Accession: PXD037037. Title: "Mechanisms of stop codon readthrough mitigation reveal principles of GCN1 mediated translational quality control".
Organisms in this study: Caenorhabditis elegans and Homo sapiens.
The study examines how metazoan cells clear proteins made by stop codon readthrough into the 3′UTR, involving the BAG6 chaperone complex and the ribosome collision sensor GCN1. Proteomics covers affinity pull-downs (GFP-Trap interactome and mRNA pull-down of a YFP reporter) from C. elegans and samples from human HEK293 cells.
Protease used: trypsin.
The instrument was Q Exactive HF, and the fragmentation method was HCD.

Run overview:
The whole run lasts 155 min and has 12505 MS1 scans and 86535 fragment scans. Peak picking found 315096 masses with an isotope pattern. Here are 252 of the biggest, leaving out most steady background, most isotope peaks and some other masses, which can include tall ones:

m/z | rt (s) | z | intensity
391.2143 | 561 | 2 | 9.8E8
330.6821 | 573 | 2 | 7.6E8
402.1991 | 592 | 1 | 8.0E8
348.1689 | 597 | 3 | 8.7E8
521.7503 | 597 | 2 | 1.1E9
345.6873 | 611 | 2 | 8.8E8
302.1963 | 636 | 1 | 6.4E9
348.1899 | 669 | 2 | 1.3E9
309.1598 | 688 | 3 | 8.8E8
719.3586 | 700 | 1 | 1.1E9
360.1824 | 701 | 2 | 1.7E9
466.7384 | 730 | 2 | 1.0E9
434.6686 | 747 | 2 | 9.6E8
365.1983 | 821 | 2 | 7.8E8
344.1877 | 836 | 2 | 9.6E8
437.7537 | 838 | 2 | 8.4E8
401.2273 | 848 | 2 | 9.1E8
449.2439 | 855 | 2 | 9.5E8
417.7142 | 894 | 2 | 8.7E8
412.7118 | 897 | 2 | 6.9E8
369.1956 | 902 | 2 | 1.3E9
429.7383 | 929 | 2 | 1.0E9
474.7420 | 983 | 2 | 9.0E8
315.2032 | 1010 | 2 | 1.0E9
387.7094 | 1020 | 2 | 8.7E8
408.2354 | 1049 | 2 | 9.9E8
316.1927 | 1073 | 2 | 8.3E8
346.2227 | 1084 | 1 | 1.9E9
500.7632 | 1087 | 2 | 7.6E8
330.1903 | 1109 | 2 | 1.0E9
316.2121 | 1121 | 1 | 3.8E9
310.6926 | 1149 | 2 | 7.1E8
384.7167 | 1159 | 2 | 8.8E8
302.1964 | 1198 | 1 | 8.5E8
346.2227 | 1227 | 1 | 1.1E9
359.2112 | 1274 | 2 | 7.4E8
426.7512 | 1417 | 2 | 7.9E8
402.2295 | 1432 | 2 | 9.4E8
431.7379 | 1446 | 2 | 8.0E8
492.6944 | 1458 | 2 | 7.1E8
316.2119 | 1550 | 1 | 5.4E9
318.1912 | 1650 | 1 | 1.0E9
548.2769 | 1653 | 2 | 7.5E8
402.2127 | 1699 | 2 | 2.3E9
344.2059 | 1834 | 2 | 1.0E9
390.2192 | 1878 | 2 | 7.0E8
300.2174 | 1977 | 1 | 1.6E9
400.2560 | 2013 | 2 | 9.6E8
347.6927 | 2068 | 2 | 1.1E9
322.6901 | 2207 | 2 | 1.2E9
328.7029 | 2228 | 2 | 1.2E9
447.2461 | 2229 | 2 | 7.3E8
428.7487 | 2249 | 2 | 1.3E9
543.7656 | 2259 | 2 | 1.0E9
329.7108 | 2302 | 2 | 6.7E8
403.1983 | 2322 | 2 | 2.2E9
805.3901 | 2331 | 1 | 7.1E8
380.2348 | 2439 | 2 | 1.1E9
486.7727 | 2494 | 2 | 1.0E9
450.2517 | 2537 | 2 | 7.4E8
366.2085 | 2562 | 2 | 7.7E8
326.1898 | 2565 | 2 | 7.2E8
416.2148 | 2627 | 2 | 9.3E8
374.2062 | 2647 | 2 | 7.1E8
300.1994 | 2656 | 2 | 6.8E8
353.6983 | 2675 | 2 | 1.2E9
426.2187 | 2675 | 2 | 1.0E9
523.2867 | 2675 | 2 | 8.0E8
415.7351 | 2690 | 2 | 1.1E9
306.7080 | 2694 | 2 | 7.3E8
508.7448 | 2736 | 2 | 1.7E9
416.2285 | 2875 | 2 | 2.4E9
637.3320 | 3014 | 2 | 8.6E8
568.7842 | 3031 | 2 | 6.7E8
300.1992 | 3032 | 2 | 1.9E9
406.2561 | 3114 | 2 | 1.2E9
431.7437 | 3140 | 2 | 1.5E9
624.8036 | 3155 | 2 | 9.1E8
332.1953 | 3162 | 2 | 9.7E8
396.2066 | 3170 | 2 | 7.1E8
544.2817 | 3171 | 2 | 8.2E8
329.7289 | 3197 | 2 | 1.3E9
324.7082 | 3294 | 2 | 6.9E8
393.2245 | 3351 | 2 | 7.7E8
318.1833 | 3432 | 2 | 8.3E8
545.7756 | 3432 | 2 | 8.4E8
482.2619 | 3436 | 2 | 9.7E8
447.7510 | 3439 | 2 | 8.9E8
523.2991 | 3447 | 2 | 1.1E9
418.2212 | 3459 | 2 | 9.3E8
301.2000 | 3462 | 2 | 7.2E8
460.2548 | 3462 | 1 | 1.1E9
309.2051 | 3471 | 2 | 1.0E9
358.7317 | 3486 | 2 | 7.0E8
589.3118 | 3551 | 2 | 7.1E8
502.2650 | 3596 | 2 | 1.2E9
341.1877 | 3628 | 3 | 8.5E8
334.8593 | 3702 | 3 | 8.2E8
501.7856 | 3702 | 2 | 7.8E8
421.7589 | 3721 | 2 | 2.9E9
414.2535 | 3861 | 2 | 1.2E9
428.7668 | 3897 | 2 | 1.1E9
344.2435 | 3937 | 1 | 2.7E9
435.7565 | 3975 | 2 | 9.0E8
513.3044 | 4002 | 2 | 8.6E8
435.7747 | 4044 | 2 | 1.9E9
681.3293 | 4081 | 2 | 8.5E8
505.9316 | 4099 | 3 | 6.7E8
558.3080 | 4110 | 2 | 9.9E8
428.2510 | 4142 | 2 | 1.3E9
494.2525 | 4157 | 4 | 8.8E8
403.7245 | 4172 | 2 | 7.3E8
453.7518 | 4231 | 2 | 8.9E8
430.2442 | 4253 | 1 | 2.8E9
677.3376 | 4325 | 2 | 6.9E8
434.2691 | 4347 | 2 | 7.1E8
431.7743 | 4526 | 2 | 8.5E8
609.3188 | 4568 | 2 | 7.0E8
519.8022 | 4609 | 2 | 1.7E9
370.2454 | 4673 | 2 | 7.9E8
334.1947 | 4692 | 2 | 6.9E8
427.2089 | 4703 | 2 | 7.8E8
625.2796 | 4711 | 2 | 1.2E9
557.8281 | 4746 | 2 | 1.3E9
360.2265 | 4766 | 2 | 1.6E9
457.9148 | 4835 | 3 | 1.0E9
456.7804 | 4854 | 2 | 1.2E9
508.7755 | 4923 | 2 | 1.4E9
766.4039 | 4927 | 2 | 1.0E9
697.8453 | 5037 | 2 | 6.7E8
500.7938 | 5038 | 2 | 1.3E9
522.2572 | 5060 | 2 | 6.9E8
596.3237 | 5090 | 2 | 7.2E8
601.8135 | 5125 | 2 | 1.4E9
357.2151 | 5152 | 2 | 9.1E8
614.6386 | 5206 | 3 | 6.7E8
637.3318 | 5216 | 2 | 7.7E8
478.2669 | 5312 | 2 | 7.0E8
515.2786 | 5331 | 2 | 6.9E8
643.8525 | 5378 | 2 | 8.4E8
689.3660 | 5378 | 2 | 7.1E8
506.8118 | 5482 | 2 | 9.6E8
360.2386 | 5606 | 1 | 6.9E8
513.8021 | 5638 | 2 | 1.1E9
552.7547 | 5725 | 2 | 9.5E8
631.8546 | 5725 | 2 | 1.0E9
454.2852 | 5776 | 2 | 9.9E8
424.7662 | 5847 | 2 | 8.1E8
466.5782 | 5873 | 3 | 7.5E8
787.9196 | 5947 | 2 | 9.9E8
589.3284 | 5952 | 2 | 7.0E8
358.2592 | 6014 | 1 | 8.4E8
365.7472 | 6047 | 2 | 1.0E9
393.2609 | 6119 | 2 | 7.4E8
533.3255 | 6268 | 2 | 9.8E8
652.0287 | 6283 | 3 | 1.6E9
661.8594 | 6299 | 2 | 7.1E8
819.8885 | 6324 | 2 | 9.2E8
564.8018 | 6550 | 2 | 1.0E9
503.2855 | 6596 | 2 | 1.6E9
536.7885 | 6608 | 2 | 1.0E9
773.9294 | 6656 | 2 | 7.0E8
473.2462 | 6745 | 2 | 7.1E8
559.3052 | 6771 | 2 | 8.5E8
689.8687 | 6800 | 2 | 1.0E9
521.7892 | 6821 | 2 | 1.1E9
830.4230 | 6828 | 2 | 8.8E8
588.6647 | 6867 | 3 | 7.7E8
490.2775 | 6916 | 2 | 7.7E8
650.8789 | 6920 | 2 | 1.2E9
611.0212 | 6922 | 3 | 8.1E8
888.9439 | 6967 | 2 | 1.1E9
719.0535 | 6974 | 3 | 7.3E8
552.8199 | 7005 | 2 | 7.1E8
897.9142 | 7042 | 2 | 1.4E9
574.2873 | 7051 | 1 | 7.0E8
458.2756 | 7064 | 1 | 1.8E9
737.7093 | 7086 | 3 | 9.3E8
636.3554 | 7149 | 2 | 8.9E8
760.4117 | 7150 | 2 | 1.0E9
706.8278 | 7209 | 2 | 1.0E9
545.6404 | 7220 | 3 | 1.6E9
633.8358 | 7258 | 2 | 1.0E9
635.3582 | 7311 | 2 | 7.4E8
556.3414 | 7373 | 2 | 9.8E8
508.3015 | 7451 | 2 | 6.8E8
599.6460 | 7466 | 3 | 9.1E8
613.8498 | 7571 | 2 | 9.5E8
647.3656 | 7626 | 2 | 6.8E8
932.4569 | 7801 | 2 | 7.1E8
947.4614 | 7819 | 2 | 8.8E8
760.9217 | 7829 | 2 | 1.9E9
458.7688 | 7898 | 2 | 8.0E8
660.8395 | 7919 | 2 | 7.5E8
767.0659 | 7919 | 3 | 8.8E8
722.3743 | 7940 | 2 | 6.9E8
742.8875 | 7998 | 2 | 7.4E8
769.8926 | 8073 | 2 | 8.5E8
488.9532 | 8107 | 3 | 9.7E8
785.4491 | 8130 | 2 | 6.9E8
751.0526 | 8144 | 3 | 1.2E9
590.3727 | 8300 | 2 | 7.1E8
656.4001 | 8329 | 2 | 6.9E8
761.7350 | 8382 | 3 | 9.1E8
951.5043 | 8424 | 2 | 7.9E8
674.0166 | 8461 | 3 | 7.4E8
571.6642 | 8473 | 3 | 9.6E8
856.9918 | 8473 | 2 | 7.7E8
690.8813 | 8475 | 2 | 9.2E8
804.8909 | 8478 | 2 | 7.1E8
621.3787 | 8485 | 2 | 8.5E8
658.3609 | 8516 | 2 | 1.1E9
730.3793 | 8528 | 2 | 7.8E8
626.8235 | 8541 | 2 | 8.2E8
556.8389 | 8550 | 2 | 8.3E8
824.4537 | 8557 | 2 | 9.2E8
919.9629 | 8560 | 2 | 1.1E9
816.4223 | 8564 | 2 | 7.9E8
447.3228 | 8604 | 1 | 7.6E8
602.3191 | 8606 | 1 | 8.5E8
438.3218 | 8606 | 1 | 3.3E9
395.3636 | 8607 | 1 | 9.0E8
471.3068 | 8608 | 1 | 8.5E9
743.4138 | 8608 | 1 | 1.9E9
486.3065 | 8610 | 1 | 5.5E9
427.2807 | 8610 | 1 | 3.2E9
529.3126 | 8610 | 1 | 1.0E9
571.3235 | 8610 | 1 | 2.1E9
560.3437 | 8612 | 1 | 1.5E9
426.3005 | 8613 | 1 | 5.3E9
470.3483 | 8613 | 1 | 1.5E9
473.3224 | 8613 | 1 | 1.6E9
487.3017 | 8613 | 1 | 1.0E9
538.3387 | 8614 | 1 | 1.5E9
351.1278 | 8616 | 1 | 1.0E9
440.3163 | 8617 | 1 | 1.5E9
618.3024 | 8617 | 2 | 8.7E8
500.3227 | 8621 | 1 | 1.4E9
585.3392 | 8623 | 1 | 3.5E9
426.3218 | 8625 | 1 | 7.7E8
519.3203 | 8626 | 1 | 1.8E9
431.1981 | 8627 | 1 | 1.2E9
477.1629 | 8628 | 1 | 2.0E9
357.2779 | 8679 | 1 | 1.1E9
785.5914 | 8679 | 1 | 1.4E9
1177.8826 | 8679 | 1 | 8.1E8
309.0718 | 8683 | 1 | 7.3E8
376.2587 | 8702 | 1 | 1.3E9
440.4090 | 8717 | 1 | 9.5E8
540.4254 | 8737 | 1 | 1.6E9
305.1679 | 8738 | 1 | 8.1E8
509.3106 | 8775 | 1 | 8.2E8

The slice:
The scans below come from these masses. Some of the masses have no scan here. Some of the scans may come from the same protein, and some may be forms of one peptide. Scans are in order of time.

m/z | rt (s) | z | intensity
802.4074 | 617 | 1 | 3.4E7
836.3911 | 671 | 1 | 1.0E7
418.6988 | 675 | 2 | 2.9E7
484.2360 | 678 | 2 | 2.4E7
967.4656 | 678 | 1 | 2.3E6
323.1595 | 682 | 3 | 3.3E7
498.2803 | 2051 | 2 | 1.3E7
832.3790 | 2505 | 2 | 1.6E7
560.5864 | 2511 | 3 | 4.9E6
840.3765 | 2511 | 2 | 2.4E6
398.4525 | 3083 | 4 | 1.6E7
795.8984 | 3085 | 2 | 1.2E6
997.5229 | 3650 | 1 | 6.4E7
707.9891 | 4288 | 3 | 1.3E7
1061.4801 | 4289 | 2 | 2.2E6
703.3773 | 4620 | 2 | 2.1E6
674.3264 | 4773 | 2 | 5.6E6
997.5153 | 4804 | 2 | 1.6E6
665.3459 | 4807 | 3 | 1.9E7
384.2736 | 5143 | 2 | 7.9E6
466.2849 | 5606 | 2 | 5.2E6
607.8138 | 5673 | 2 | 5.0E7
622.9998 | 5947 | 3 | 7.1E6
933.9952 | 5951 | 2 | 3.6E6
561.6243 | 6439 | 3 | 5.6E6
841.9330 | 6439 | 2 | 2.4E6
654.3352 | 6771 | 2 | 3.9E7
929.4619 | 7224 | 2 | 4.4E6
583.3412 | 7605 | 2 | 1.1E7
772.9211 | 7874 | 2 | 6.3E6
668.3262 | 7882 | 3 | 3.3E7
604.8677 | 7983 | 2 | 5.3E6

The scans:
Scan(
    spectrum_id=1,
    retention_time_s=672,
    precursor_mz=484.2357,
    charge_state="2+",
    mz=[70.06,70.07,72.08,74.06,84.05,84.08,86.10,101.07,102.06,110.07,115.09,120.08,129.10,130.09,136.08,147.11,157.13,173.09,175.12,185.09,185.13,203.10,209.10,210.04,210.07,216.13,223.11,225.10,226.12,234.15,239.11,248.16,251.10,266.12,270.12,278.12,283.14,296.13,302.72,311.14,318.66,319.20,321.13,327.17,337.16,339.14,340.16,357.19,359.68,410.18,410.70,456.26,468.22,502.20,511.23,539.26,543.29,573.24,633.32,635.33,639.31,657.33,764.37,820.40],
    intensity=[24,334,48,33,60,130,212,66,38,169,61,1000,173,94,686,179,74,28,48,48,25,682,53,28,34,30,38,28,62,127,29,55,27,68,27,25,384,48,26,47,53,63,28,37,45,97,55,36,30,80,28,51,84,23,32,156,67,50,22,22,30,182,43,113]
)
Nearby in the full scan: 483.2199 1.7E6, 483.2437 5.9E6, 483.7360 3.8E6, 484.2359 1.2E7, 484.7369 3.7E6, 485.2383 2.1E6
Peak identities:
imm. T: 74.06
imm. K-NH3: 84.08
imm. H: 110.07
imm. F: 120.08
y1-H2O: 129.10
y1-NH3: 130.09
imm. Y: 136.08
y1: 147.11
int AT: 173.09
int HA: 209.10
y2: 248.16
a2: 283.14
int SHA: 296.13
b2: 311.14
y3: 319.20
int NSH-H2O: 321.13
int NSH: 339.14
int NSHA: 410.18
y7(2+): 410.70
y4: 456.26
int YNSH: 502.20
y5: 543.29
y6-H2O: 639.31
y6: 657.33
y7: 820.40
Peptide call: FYNSHATK
Confidence in the match: 99%
Next best: none found
Source protein: Probable NADH dehydrogenase [ubiquinone] iron-sulfur protein 6, mitochondrial (nduf-6, Q19724)

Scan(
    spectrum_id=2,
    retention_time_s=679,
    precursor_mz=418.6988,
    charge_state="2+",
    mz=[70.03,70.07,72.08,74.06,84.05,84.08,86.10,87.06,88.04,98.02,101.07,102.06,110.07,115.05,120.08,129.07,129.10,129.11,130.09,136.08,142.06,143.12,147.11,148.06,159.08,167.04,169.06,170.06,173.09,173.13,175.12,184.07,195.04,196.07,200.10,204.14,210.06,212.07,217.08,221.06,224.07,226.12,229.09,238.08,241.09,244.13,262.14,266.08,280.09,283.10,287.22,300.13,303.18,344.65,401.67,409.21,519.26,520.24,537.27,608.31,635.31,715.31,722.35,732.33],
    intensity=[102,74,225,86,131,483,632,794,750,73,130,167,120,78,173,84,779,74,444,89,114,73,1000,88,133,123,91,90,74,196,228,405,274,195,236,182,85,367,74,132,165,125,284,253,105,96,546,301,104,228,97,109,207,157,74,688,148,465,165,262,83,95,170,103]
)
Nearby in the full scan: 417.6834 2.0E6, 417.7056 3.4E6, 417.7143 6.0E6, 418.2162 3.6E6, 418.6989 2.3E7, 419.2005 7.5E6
Peak identities:
imm. Q-NH3: 84.05
imm. K-NH3: 84.08
a1: 87.06
imm. D: 88.04
imm. Q: 101.07
imm. F: 120.08
y1-H2O: 129.10
y1-NH3: 130.09
y1: 147.11
int AQ: 200.10
b2-NH3: 212.07
b2: 229.09
y2-H2O: 244.13
y2: 262.14
b3-NH3: 283.10
b3: 300.13
y3: 409.21
y4-H2O: 519.26
y4-NH3: 520.24
y4: 537.27
y5: 608.31
y6: 722.35
Peptide call: NNAQFDK
Confidence in the match: 99%
Next best: none found
Source protein: Probable NADH dehydrogenase [ubiquinone] iron-sulfur protein 6, mitochondrial (nduf-6, Q19724)

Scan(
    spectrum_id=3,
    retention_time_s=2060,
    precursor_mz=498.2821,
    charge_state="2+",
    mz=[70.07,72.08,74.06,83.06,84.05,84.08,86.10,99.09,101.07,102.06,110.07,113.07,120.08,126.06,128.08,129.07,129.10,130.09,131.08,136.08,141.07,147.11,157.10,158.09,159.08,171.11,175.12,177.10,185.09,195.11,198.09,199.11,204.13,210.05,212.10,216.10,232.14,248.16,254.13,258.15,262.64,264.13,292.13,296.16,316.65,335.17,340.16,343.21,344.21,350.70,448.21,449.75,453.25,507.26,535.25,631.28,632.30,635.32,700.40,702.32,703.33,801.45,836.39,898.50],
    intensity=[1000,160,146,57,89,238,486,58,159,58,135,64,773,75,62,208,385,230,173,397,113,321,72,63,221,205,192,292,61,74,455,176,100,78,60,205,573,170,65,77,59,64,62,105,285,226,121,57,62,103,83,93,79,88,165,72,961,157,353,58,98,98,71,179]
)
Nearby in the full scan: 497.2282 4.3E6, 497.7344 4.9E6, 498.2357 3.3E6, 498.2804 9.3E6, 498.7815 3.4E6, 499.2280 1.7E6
Peak identities:
imm. P: 70.07
imm. T: 74.06
imm. Q-NH3: 84.05
imm. K-NH3: 84.08
imm. L/I: 86.10
imm. Q: 101.07
y1-H2O: 129.10
y1-NH3: 130.09
y1: 147.11
b2-H2O: 177.10
b2: 195.11
y2: 248.16
b3: 296.16
int PNQ: 340.16
y6(2+): 350.70
y8(2+): 449.75
int PNQI: 453.25
b5: 507.26
b6: 635.32
y6: 700.40
y7: 801.45
y8: 898.50
Peptide call: PPTPNQITK
Confidence in the match: 99%
Next best: none found
Source protein: Probable NADH dehydrogenase [ubiquinone] iron-sulfur protein 6, mitochondrial (nduf-6, Q19724)

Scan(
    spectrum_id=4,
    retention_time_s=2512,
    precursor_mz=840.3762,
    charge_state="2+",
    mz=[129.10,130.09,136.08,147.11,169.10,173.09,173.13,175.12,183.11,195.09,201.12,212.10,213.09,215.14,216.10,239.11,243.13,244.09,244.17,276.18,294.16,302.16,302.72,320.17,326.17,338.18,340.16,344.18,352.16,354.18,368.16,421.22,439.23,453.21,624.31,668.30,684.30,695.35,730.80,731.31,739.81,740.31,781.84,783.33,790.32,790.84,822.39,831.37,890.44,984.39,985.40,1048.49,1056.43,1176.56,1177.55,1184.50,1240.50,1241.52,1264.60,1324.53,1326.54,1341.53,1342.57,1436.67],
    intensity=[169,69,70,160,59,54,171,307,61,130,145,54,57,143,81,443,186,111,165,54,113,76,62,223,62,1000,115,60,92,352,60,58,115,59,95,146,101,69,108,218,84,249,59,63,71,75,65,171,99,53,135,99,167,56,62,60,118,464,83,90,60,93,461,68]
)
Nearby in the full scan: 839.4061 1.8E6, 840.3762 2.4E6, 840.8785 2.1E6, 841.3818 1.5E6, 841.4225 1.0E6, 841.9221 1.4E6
Peak identities:
imm. Y: 136.08
a2: 173.13
y1: 175.12
b2-H2O: 183.11
b2: 201.12
int QS: 216.10
int TH: 239.11
int DQ: 244.09
b3-H2O: 320.17
b3: 338.18
int THT: 340.16
b4-H2O: 421.22
b4: 439.23
y3: 453.21
b6: 624.31
y5: 668.30
b7: 695.35
y12-H2O(2+): 731.31
y12(2+): 740.31
y13-H2O(2+): 781.84
y6: 783.33
y13(2+): 790.84
precursor-H2O(2+): 831.37
y7: 985.40
y8: 1056.43
y9: 1184.50
y10: 1241.52
b12: 1342.57
Peptide call: VTHTGQAW(ox)DQSDYR
Confidence in the match: 85%
Next best: another sequence or form (confidence 15%)
Source protein: Probable NADH dehydrogenase [ubiquinone] iron-sulfur protein 6, mitochondrial (nduf-6, Q19724)

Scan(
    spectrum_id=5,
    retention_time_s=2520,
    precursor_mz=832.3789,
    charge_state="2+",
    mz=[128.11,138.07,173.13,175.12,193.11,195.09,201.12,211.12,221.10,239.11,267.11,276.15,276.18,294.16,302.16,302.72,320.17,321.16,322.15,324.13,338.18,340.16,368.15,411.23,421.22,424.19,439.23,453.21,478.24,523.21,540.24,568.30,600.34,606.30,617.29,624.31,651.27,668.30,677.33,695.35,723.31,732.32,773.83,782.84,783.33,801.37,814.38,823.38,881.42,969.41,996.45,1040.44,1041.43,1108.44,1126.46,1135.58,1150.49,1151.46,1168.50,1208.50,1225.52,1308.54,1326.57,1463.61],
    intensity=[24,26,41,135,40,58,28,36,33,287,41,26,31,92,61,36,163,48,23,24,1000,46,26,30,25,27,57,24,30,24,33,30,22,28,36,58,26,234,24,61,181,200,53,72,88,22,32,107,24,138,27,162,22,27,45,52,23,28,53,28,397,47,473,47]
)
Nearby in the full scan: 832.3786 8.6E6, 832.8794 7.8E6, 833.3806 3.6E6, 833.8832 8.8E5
Relative to scan 4, this peptide measures about 15.99 Da lighter. The peaks in common include that scan's b3, b4, b6, b7, y1, y3, y5 and y6. Moved by the same mass: scan 4's b12 to 1326.57, y7 to 969.41, y8 to 1040.44, y9 to 1168.50, y10 to 1225.52.
Peak identities:
a2: 173.13
y1: 175.12
b2: 201.12
int TH-CO: 211.12
int TH-H2O: 221.10
int TH: 239.11
b3-H2O: 320.17
y2-NH3: 321.16
int THT-H2O: 322.15
b3: 338.18
int THT: 340.16
a4: 411.23
b4-H2O: 421.22
int HTGQ: 424.19
b4: 439.23
y3: 453.21
b5-H2O: 478.24
y4-NH3: 523.21
y4: 540.24
b6-H2O: 606.30
b6: 624.31
y5-NH3: 651.27
y5: 668.30
b7-H2O: 677.33
b7: 695.35
y12-H2O(2+): 723.31
y12(2+): 732.32
y13-H2O(2+): 773.83
y13(2+): 782.84
y6: 783.33
precursor-H2O(2+): 823.38
b8: 881.42
y7: 969.41
b9: 996.45
y8: 1040.44
y9-H2O: 1150.49
y9-NH3: 1151.46
y9: 1168.50
y10-NH3: 1208.50
y10: 1225.52
b12-H2O: 1308.54
b12: 1326.57
y12: 1463.61
Peptide call: VTHTGQAWDQSDYR
Confidence in the match: 99%
Next best: none found
Source protein: Probable NADH dehydrogenase [ubiquinone] iron-sulfur protein 6, mitochondrial (nduf-6, Q19724)

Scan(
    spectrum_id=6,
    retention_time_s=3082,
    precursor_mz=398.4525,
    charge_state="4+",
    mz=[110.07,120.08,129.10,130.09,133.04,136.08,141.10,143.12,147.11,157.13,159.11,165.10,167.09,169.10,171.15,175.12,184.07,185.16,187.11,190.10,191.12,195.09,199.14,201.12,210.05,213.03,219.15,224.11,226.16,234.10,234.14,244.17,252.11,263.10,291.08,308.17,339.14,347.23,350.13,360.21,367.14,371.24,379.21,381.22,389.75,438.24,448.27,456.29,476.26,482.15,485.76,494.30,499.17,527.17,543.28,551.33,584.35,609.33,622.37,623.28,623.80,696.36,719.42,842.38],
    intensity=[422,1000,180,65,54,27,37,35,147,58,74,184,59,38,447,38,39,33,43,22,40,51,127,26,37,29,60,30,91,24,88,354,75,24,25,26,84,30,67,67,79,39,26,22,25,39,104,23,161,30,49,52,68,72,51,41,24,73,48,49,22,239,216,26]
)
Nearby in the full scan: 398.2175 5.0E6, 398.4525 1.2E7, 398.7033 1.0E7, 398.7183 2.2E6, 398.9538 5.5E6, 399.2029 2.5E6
Peak identities:
imm. H: 110.07
imm. F: 120.08
y1-H2O: 129.10
y1-NH3: 130.09
imm. C(cam): 133.04
int PA-CO: 141.10
y1: 147.11
int GH-CO: 167.09
int PA: 169.10
a2: 171.15
y3(2+): 191.12
int GH: 195.09
b2: 199.14
y2-H2O: 226.16
y2: 244.17
int GGH: 252.11
int LGH: 308.17
y7(2+): 360.21
int DGGH: 367.14
int ALGH: 379.21
y3: 381.22
y4: 438.24
int PALGH: 476.26
y10(2+): 485.76
y11(2+): 543.28
y5: 551.33
y6: 622.37
y7: 719.42
Peptide call: VVFC(cam)DGGHPALGHPK
Confidence in the match: 99%
Next best: none found
Source protein: Probable NADH dehydrogenase [ubiquinone] iron-sulfur protein 6, mitochondrial (nduf-6, Q19724)

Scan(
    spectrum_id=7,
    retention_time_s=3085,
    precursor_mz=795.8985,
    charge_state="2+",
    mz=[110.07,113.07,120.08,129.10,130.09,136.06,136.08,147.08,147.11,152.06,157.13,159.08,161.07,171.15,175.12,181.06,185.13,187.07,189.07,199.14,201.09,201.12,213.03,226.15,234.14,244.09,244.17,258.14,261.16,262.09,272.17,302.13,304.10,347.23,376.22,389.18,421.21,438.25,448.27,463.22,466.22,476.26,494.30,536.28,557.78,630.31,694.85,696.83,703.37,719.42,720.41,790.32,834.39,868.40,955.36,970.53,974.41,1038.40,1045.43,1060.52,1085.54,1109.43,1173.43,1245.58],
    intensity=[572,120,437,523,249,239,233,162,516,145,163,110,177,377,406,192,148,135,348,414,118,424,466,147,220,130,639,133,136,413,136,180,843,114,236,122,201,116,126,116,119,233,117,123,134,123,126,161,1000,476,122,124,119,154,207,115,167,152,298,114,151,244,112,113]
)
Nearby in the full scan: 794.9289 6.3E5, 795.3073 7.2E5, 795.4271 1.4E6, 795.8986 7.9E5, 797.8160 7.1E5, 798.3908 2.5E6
The same neutral mass as scan 6, at another charge and at about the same time. Recurring here: scan 6's b2, y1, y2, y4 and y7.
Peak identities:
imm. H: 110.07
imm. F: 120.08
y1-H2O: 129.10
y1-NH3: 130.09
y1: 147.11
a2: 171.15
b2: 199.14
y2-H2O: 226.15
y2: 244.17
y4: 438.25
int PALGH: 476.26
y13(2+): 696.83
y7: 719.42
y10: 970.53
y11: 1085.54
y12: 1245.58
Peptide call: VVFC(cam)DGGHPALGHPK
Confidence in the match: 99%
Next best: none found
Source protein: Probable NADH dehydrogenase [ubiquinone] iron-sulfur protein 6, mitochondrial (nduf-6, Q19724)

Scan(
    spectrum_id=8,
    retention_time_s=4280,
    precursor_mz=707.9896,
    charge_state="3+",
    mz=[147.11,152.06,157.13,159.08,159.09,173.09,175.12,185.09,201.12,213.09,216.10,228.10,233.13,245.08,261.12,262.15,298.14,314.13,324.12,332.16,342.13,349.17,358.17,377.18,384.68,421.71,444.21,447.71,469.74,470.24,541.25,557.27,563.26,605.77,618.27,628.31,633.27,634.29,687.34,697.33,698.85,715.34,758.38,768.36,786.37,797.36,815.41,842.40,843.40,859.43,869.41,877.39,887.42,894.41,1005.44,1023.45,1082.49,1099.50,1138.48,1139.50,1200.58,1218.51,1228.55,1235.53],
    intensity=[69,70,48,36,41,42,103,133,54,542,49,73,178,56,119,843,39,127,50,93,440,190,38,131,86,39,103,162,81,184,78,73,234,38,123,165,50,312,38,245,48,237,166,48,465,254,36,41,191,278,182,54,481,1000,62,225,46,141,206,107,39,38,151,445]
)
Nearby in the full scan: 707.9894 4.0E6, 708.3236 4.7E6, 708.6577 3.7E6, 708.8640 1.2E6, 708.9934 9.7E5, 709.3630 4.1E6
Peak identities:
int SA: 159.08
imm. W: 159.09
int AT: 173.09
y1: 175.12
int PD-CO: 185.09
int PD: 213.09
int PY-CO: 233.13
int DE: 245.08
int PY: 261.12
y2: 262.15
int PTD: 314.13
int PDE-H2O: 324.12
int PYA: 332.16
int PDE: 342.13
b7-H2O(2+): 349.17
b7(2+): 358.17
y3: 377.18
b8-H2O(2+): 384.68
b9(2+): 444.21
y7(2+): 447.71
b4: 470.24
b11-H2O(2+): 541.25
b5: 557.27
y4: 563.26
b12-H2O(2+): 605.77
y10(2+): 618.27
b6: 628.31
int PYAWD: 633.27
y5: 634.29
a7: 687.34
b7-H2O: 697.33
b7: 715.34
a8: 758.38
b8-H2O: 768.36
b8: 786.37
y6: 797.36
a9: 859.43
b9-H2O: 869.41
y7-NH3: 877.39
b9: 887.42
y7: 894.41
y8-H2O: 1005.44
y8: 1023.45
b11: 1099.50
y9: 1138.48
y10-NH3: 1218.51
b12: 1228.55
y10: 1235.53
Peptide call: RPTDSASATPDEPYAWDSR
Confidence in the match: 99%
Next best: none found
Source protein: Staphylococcal nuclease domain-containing protein 1 (tsn-1, Q19328)

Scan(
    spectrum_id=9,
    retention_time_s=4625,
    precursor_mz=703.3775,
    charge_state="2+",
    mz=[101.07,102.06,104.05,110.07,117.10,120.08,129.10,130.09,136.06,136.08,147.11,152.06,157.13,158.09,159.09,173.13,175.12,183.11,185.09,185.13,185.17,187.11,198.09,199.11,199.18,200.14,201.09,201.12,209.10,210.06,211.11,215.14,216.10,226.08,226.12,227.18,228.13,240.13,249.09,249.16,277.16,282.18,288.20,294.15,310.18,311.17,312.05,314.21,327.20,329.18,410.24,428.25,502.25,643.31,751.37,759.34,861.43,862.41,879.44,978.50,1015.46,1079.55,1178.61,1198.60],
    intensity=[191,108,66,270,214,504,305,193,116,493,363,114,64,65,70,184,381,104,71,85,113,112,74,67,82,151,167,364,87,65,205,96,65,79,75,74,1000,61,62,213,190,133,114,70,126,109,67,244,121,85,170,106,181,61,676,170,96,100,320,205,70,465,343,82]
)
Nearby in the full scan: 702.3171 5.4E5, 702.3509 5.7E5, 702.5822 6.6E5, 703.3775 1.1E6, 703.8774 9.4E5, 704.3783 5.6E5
Peak identities:
imm. Q: 101.07
imm. F: 120.08
y1-NH3: 158.09
int VT-CO: 173.13
y1: 175.12
int VT-H2O: 183.11
int PS: 185.09
a2: 200.14
int VT: 201.12
b2-NH3: 211.11
int QP: 226.12
b2: 228.13
b3-NH3: 310.18
int QVT-H2O: 311.17
b3: 327.20
int QVT: 329.18
b4-H2O: 410.24
b4: 428.25
y7: 751.37
y8-NH3: 862.41
y8: 879.44
y9: 978.50
y10: 1079.55
y11: 1178.61
Peptide call: VQVTVQPSSTGFR
Confidence in the match: 99%
Next best: none found
Source protein: K Homology domain-containing protein (fubl-3, Q9BLA0)

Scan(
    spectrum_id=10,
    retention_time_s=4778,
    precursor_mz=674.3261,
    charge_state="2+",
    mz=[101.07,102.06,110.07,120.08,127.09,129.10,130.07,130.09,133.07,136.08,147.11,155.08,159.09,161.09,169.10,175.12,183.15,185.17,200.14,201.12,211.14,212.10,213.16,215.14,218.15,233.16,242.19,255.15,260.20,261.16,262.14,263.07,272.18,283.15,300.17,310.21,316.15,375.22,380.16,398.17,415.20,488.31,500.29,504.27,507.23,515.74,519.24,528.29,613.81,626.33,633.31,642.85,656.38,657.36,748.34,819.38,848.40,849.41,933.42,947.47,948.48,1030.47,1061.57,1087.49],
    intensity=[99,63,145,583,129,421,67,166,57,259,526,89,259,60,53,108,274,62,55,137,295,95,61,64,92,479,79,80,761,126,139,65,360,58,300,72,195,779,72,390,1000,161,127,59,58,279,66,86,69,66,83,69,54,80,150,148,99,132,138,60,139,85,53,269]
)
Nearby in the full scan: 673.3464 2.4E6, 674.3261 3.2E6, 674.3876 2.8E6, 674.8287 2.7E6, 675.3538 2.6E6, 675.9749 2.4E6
Peak identities:
imm. E: 102.06
imm. F: 120.08
y1-H2O: 129.10
y1-NH3: 130.09
y1: 147.11
a2: 233.16
b2: 261.16
y2: 262.14
b3-H2O: 300.17
y3: 375.22
int PNAD: 398.17
y4: 504.27
y9-NH3(2+): 507.23
y9(2+): 515.74
y5: 633.31
y6: 748.34
y7: 819.38
y8: 933.42
y9: 1030.47
y10: 1087.49
Peptide call: IFGPNADEELDK
Confidence in the match: 99%
Next best: none found
Source protein: 5-oxoprolinase (CELE_Y38F2AR.12, A0A9S2)

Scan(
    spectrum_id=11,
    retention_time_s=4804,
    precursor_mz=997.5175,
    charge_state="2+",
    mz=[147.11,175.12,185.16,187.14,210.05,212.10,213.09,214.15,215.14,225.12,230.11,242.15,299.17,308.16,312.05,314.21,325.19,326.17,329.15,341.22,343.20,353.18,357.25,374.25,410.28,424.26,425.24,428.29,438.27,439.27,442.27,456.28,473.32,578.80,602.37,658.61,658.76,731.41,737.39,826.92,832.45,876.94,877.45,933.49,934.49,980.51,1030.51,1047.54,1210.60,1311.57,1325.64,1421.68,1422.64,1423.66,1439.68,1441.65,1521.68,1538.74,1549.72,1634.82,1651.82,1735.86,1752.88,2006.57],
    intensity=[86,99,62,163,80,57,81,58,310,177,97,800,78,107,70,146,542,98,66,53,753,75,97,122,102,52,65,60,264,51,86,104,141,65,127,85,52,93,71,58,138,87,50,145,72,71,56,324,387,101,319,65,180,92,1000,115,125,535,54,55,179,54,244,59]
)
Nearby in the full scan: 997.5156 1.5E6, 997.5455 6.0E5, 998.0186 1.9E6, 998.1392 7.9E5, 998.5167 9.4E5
Peak identities:
y1: 147.11
int TL-CO: 187.14
int QT-H2O: 212.10
a2: 214.15
int TL: 215.14
b2-NH3: 225.12
int QT: 230.11
b2: 242.15
int TLV: 314.21
b3-H2O: 325.19
b3-NH3: 326.17
int VND: 329.15
b3: 343.20
y3: 374.25
a4: 428.29
b4-H2O: 438.27
int QTLV: 442.27
b4: 456.28
y4: 473.32
y5: 602.37
y6: 731.41
y7: 832.45
y15(2+): 876.94
y8: 933.49
y9-NH3: 1030.51
y9: 1047.54
y10: 1210.60
y11: 1325.64
y12-H2O: 1421.68
y12-NH3: 1422.64
y12: 1439.68
b13: 1521.68
y13: 1538.74
y14-NH3: 1634.82
y14: 1651.82
y15-NH3: 1735.86
y15: 1752.88
Peptide call: LQTLVNDYNTTEEVARK
Confidence in the match: 99%
Next best: none found
Source protein: Staphylococcal nuclease domain-containing protein 1 (tsn-1, Q19328)

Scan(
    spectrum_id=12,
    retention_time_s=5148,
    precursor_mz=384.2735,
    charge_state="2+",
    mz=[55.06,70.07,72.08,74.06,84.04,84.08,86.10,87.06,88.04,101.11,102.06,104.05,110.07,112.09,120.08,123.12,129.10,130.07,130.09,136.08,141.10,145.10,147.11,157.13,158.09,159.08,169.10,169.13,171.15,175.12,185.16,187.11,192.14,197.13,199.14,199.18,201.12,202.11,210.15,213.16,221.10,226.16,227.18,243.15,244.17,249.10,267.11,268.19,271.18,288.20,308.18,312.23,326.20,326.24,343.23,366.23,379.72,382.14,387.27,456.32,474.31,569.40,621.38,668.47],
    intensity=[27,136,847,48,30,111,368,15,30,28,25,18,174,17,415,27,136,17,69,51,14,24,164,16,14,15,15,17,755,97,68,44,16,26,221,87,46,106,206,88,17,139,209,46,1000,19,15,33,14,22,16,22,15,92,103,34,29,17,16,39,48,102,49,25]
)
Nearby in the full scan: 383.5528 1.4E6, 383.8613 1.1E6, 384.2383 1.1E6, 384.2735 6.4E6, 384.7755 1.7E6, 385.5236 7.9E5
Peak identities:
imm. P: 70.07
imm. V: 72.08
imm. K-NH3: 84.08
imm. L/I: 86.10
imm. K: 101.11
y1-H2O: 129.10
y1-NH3: 130.09
y1: 147.11
int VP-CO: 169.13
a2: 171.15
int VL-CO: 185.16
int VP: 197.13
b2: 199.14
int LL-CO: 199.18
int VL: 213.16
y2-H2O: 226.16
int LL: 227.18
y2: 244.17
b3: 312.23
int VLL: 326.24
y3: 343.23
y4: 456.32
y5: 569.40
y6: 668.47
Peptide call: VVLLVPK
Confidence in the match: 99%
Next best: none found
Source protein: Helicase ATP-binding domain-containing protein (drh-3, Q93413)

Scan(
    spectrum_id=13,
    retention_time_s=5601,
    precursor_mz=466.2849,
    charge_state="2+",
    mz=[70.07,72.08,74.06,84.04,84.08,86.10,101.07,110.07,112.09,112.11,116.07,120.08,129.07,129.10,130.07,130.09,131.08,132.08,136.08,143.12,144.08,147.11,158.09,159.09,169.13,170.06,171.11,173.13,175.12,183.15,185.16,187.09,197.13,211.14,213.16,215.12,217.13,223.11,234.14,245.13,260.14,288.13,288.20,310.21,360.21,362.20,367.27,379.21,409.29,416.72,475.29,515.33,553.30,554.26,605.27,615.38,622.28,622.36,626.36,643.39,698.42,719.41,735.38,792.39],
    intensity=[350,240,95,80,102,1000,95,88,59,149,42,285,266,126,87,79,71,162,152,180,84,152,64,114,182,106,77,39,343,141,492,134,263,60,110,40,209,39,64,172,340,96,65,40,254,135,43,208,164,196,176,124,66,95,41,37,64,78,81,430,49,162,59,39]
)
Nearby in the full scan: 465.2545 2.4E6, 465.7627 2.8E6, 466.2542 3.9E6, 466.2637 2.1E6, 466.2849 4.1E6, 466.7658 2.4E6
Peak identities:
imm. P: 70.07
imm. V: 72.08
imm. K-NH3: 84.08
imm. L/I: 86.10
imm. F: 120.08
y1-H2O: 129.10
y1-NH3: 130.09
y1: 147.11
a2: 185.16
b2: 213.16
y2: 234.14
b3: 310.21
y7(2+): 360.21
y4: 362.20
y5: 475.29
y6: 622.36
b7: 698.42
y7: 719.41
Peptide call: IVPFIGASK
Confidence in the match: 99%
Next best: none found
Source protein: F-box C protein (fbxc-52, O61206)

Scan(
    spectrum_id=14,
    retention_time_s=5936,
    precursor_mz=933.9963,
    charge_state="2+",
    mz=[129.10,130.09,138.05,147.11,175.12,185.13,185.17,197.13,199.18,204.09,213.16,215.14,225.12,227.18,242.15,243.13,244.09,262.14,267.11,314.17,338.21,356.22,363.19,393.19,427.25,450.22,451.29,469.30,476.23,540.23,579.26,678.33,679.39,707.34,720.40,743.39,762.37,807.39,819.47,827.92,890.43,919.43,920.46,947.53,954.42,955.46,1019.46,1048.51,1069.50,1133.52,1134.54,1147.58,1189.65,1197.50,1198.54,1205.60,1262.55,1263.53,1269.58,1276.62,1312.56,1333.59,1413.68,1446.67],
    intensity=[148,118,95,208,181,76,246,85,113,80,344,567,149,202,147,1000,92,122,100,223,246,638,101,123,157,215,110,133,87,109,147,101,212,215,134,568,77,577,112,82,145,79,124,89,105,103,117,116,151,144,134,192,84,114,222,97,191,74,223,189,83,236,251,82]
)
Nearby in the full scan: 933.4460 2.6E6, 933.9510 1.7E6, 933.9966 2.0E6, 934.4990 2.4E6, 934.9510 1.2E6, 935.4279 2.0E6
Peak identities:
y1-H2O: 129.10
y1-NH3: 130.09
y1: 147.11
a2: 185.17
b2: 213.16
y2: 262.14
y3: 363.19
y4: 450.22
y5: 579.26
y6: 678.33
y12(2+): 707.34
b6: 720.40
y13-H2O(2+): 762.37
b7: 819.47
y14(2+): 827.92
y8: 920.46
b8: 947.53
y9: 1048.51
y10: 1147.58
b10: 1189.65
y11: 1276.62
y12: 1413.68
Peptide call: LVLQHEVQLEVESTDK
Confidence in the match: 99%
Next best: none found
Source protein: Staphylococcal nuclease domain-containing protein 1 (tsn-1, Q19328)

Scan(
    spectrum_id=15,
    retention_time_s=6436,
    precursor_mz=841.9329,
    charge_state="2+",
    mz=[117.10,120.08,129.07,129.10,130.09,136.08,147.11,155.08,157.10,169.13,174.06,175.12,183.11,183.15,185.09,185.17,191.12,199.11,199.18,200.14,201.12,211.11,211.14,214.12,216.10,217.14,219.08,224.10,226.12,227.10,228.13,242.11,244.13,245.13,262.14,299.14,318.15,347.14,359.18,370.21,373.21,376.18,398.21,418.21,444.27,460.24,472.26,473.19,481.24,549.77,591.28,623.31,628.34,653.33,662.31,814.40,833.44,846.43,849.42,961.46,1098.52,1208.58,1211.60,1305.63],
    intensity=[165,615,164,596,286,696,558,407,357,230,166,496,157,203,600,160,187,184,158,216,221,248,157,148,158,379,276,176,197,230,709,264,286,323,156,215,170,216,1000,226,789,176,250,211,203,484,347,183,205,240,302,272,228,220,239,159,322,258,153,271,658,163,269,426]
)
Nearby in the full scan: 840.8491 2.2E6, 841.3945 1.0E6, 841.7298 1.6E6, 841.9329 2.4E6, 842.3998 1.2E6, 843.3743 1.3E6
Peak identities:
y1-H2O: 129.10
y1-NH3: 130.09
y1: 147.11
a2: 217.14
y2-H2O: 244.13
b2: 245.13
y2: 262.14
b3: 359.18
y3: 376.18
a4: 444.27
b4: 472.26
y10(2+): 549.77
y5: 591.28
y6: 662.31
y8: 846.43
y9: 961.46
y10: 1098.52
y11: 1211.60
Peptide call: IMNLIHDALASQNDK
Confidence in the match: 99%
Next best: none found
Source protein: Prion-like-(Q/N-rich)-domain-bearing protein (pqn-70, Q7JLH5)

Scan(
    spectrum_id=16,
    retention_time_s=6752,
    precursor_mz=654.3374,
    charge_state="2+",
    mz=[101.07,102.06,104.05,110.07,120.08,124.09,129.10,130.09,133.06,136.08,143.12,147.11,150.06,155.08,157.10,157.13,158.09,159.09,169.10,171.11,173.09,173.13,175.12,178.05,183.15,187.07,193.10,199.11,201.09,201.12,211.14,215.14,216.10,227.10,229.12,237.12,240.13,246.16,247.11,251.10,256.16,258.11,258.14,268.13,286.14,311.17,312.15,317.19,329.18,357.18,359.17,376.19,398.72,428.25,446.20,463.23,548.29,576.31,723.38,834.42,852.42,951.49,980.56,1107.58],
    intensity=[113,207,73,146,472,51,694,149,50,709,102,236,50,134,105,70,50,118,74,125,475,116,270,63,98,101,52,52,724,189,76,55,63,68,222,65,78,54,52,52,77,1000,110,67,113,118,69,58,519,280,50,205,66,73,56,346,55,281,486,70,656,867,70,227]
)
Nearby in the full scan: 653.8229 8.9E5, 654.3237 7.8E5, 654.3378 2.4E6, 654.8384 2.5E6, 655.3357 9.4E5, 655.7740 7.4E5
Peak identities:
imm. E: 102.06
imm. F: 120.08
int GV-CO: 129.10
int GV: 157.10
y1-NH3: 158.09
a2: 173.09
int LS-CO: 173.13
y1: 175.12
int EG: 187.07
b2: 201.09
int LS: 201.12
int VE: 229.12
int LSG-H2O: 240.13
int GVV: 256.16
b3: 258.11
int LSG: 258.14
int EGV-H2O: 268.13
int EGV: 286.14
a4: 329.18
b4: 357.18
y4-NH3: 359.17
y4: 376.19
y5-NH3: 446.20
y5: 463.23
y6: 576.31
y7: 723.38
y8-H2O: 834.42
y8: 852.42
y9: 951.49
y11: 1107.58
Peptide call: AEGVVEFLSGGSR
Confidence in the match: 99%
Next best: none found
Source protein: Staphylococcal nuclease domain-containing protein 1 (tsn-1, Q19328)

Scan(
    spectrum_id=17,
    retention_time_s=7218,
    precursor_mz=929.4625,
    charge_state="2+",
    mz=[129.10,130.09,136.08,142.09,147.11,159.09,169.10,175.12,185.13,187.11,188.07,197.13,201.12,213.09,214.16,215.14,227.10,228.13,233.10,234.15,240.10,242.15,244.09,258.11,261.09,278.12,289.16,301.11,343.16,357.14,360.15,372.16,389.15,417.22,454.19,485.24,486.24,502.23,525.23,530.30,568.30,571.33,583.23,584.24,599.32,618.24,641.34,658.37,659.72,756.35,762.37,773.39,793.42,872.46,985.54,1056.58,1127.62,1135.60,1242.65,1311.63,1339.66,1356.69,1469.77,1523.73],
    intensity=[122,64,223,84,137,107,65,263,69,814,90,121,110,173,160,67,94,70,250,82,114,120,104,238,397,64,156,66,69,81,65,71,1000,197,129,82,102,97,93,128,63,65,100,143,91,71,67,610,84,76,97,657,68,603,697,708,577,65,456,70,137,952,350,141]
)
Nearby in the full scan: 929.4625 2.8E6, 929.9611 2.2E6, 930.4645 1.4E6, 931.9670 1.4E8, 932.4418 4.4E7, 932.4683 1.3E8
Peak identities:
y1: 175.12
int AL: 185.13
int QI-CO: 214.16
int IN: 228.13
a2: 233.10
int EQ-H2O: 240.10
int QI: 242.15
int DQ: 244.09
int EQ: 258.11
b2: 261.09
y2: 289.16
int NDA: 301.11
int IND: 343.16
b3: 389.15
y3: 417.22
b4: 502.23
y4: 530.30
y5-NH3: 641.34
y5: 658.37
y6: 773.39
y7: 872.46
y8: 985.54
y9: 1056.58
y10: 1127.62
y11: 1242.65
y12-NH3: 1339.66
y12: 1356.69
y13: 1469.77
Peptide call: MEQINDAALVDQLQNR
Confidence in the match: 99%
Next best: none found
Source protein: Prion-like-(Q/N-rich)-domain-bearing protein (pqn-70, Q7JLH5)

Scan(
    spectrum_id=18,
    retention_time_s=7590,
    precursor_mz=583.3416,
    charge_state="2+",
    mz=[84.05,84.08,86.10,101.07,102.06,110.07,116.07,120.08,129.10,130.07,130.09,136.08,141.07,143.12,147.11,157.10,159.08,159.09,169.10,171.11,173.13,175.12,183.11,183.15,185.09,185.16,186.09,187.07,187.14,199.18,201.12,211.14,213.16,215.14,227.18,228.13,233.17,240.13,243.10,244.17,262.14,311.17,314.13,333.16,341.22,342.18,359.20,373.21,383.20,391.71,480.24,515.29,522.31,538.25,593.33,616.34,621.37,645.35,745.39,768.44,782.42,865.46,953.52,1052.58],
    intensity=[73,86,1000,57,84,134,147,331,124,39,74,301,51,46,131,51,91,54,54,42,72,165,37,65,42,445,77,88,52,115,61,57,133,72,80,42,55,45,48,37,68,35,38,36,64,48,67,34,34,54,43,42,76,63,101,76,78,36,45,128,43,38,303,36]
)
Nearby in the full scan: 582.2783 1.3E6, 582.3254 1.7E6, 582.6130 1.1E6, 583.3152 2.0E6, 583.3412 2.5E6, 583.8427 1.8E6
Peak identities:
imm. Q-NH3: 84.05
imm. L/I: 86.10
imm. Q: 101.07
imm. F: 120.08
int VG-CO: 129.10
int VG: 157.10
int VT-CO: 173.13
y1: 175.12
int VT-H2O: 183.11
a2: 185.16
int GQ: 186.09
int VT: 201.12
b2: 213.16
int GQF: 333.16
y4: 522.31
y5: 621.37
y6: 768.44
y8: 953.52
y9: 1052.58
Peptide call: LVGQFVTFVR
Confidence in the match: 99%
Next best: none found
Source protein: Staphylococcal nuclease domain-containing protein 1 (tsn-1, Q19328)

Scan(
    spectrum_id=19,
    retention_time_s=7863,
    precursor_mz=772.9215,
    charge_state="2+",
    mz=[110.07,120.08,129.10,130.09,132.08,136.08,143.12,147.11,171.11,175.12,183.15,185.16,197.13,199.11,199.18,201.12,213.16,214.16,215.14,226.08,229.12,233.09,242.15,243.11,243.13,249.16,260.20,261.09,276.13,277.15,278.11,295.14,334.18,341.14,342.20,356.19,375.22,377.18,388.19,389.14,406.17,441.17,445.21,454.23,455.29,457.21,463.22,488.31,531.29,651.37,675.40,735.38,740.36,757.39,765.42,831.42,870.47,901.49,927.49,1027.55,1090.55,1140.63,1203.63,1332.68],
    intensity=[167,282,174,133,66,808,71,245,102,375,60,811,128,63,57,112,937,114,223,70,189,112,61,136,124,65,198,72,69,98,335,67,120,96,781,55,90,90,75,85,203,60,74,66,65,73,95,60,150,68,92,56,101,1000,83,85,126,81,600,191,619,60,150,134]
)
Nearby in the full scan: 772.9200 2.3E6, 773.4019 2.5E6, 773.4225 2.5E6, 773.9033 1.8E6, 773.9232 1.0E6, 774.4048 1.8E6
Peak identities:
imm. Y: 136.08
int GI-CO: 143.12
int GI: 171.11
y1: 175.12
a2: 185.16
int VE-CO: 201.12
b2: 213.16
int EI-CO: 215.14
int VE: 229.12
int EI: 243.13
int IY-CO: 249.16
int IY: 277.15
int IYG: 334.18
int PEN: 341.14
b3: 342.20
int IPEN: 454.23
int EIYG: 463.22
y4: 531.29
y6-NH3: 740.36
y6: 757.39
y7: 870.47
y8: 927.49
y9: 1090.55
y10: 1203.63
y11: 1332.68
Peptide call: LVEIYGIPENIER
Confidence in the match: 99%
Next best: none found
Source protein: K Homology domain-containing protein (fubl-3, Q9BLA0)
Probably mixed in: YNQIVYNYLDIK (2+), giving y1 147.11, y2 260.20, b2 278.11, y3 375.22, b3 406.17, y4 488.31, y5 651.37, y8 1027.55, y9 1140.63

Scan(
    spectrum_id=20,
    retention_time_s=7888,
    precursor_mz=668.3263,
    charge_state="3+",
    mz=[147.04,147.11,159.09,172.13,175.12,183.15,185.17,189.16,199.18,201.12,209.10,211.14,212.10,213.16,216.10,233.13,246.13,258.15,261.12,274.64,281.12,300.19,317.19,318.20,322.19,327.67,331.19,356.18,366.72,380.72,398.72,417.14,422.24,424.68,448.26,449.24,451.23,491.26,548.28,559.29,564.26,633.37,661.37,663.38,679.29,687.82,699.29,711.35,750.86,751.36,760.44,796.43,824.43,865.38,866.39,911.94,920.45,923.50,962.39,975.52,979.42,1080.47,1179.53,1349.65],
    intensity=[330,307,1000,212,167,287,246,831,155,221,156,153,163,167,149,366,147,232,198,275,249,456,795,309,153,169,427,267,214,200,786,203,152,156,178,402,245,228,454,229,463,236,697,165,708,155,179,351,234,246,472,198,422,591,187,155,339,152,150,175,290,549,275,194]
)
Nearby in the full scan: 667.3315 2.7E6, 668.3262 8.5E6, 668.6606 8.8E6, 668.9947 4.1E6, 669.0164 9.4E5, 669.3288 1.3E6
Peak identities: no ion series assigned
Peptide call: no confident match

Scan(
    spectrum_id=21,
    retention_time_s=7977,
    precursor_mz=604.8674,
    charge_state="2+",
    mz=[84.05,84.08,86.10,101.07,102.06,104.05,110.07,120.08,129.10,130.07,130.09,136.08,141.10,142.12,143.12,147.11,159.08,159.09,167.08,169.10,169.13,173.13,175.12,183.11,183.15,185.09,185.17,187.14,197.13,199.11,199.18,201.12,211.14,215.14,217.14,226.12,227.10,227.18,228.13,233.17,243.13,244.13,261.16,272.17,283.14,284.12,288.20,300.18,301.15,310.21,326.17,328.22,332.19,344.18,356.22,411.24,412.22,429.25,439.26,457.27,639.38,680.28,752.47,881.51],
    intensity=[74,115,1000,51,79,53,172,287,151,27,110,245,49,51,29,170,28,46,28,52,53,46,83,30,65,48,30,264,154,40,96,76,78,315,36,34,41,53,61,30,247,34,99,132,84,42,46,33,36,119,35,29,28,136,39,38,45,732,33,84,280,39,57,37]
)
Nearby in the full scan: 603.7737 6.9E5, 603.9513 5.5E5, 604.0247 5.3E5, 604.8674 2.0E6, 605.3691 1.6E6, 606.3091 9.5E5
Peak identities:
imm. E-H2O: 84.05
imm. K-NH3: 84.08
imm. L/I: 86.10
imm. E: 102.06
y1-H2O: 129.10
y1-NH3: 130.09
int PA-CO: 141.10
y1: 147.11
int PA: 169.10
int IP-CO: 183.15
a2: 187.14
b2-H2O: 197.13
int IP: 211.14
b2: 215.14
int IE: 243.13
y2-NH3: 244.13
y2: 261.16
int PAN: 283.14
b3-H2O: 310.21
int TIE-H2O: 326.17
b3: 328.22
y3: 332.19
int TIE: 344.18
int IEI: 356.22
y4-H2O: 411.24
y4-NH3: 412.22
y4: 429.25
b4-H2O: 439.26
b4: 457.27
y6: 639.38
y7: 752.47
y8: 881.51
Peptide call: ITIEIPIPANK
Confidence in the match: 99%
Next best: none found
Source protein: K Homology domain-containing protein (fubl-3, Q9BLA0)

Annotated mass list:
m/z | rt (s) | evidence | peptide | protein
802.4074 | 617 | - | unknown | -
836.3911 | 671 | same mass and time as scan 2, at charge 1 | NNAQFDK | nduf-6
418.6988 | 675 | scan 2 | NNAQFDK | nduf-6
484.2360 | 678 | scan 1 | FYNSHATK | nduf-6
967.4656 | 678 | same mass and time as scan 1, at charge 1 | FYNSHATK | nduf-6
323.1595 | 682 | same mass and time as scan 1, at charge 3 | FYNSHATK | nduf-6
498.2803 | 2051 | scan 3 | PPTPNQITK | nduf-6
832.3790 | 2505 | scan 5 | VTHTGQAWDQSDYR | nduf-6
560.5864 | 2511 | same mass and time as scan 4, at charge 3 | VTHTGQAW(ox)DQSDYR | nduf-6
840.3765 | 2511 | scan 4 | VTHTGQAW(ox)DQSDYR | nduf-6
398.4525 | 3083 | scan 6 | VVFC(cam)DGGHPALGHPK | nduf-6
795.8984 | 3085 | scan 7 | VVFC(cam)DGGHPALGHPK | nduf-6
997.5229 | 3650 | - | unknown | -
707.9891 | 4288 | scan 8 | RPTDSASATPDEPYAWDSR | tsn-1
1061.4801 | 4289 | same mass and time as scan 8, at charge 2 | RPTDSASATPDEPYAWDSR | tsn-1
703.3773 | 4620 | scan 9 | VQVTVQPSSTGFR | fubl-3
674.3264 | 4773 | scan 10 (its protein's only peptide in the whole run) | IFGPNADEELDK | 5-oxoprolinase (A0A9S2) (rests on one peptide)
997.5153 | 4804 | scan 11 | LQTLVNDYNTTEEVARK | tsn-1
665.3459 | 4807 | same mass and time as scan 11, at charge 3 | LQTLVNDYNTTEEVARK | tsn-1
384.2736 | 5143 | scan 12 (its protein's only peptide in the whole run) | VVLLVPK | drh-3 (rests on one peptide)
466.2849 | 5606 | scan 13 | IVPFIGASK | fbxc-52
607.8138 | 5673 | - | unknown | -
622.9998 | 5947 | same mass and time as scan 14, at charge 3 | LVLQHEVQLEVESTDK | tsn-1
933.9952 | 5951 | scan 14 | LVLQHEVQLEVESTDK | tsn-1
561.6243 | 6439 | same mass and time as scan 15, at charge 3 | IMNLIHDALASQNDK | pqn-70
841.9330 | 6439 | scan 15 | IMNLIHDALASQNDK | pqn-70
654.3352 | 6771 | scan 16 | AEGVVEFLSGGSR | tsn-1
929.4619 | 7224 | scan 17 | MEQINDAALVDQLQNR | pqn-70
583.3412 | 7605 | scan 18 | LVGQFVTFVR | tsn-1
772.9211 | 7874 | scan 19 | LVEIYGIPENIER | fubl-3
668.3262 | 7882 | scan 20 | unknown | -
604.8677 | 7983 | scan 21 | ITIEIPIPANK | fubl-3

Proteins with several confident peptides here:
- Scans 1, 2, 3, 4, 5, 6 and 7: 5 peptides of Probable NADH dehydrogenase [ubiquinone] iron-sulfur protein 6, mitochondrial (nduf-6, Q19724). These scans cover residues 26-55, 88-102 and 122-129 of its 140 residues.
- Scans 8, 11, 14, 16 and 18: 5 peptides of Staphylococcal nuclease domain-containing protein 1 (tsn-1, Q19328). These scans cover residues 66-84, 91-100, 526-538, 589-604 and 882-898 of its 914 residues.
- Scans 9, 19 and 21: 3 peptides of K Homology domain-containing protein (fubl-3, Q9BLA0). These scans cover residues 88-113 and 157-167 of its 641 residues.
- Scans 15 and 17: 2 peptides of Prion-like-(Q/N-rich)-domain-bearing protein (pqn-70, Q7JLH5). These scans cover residues 173-203 of its 243 residues.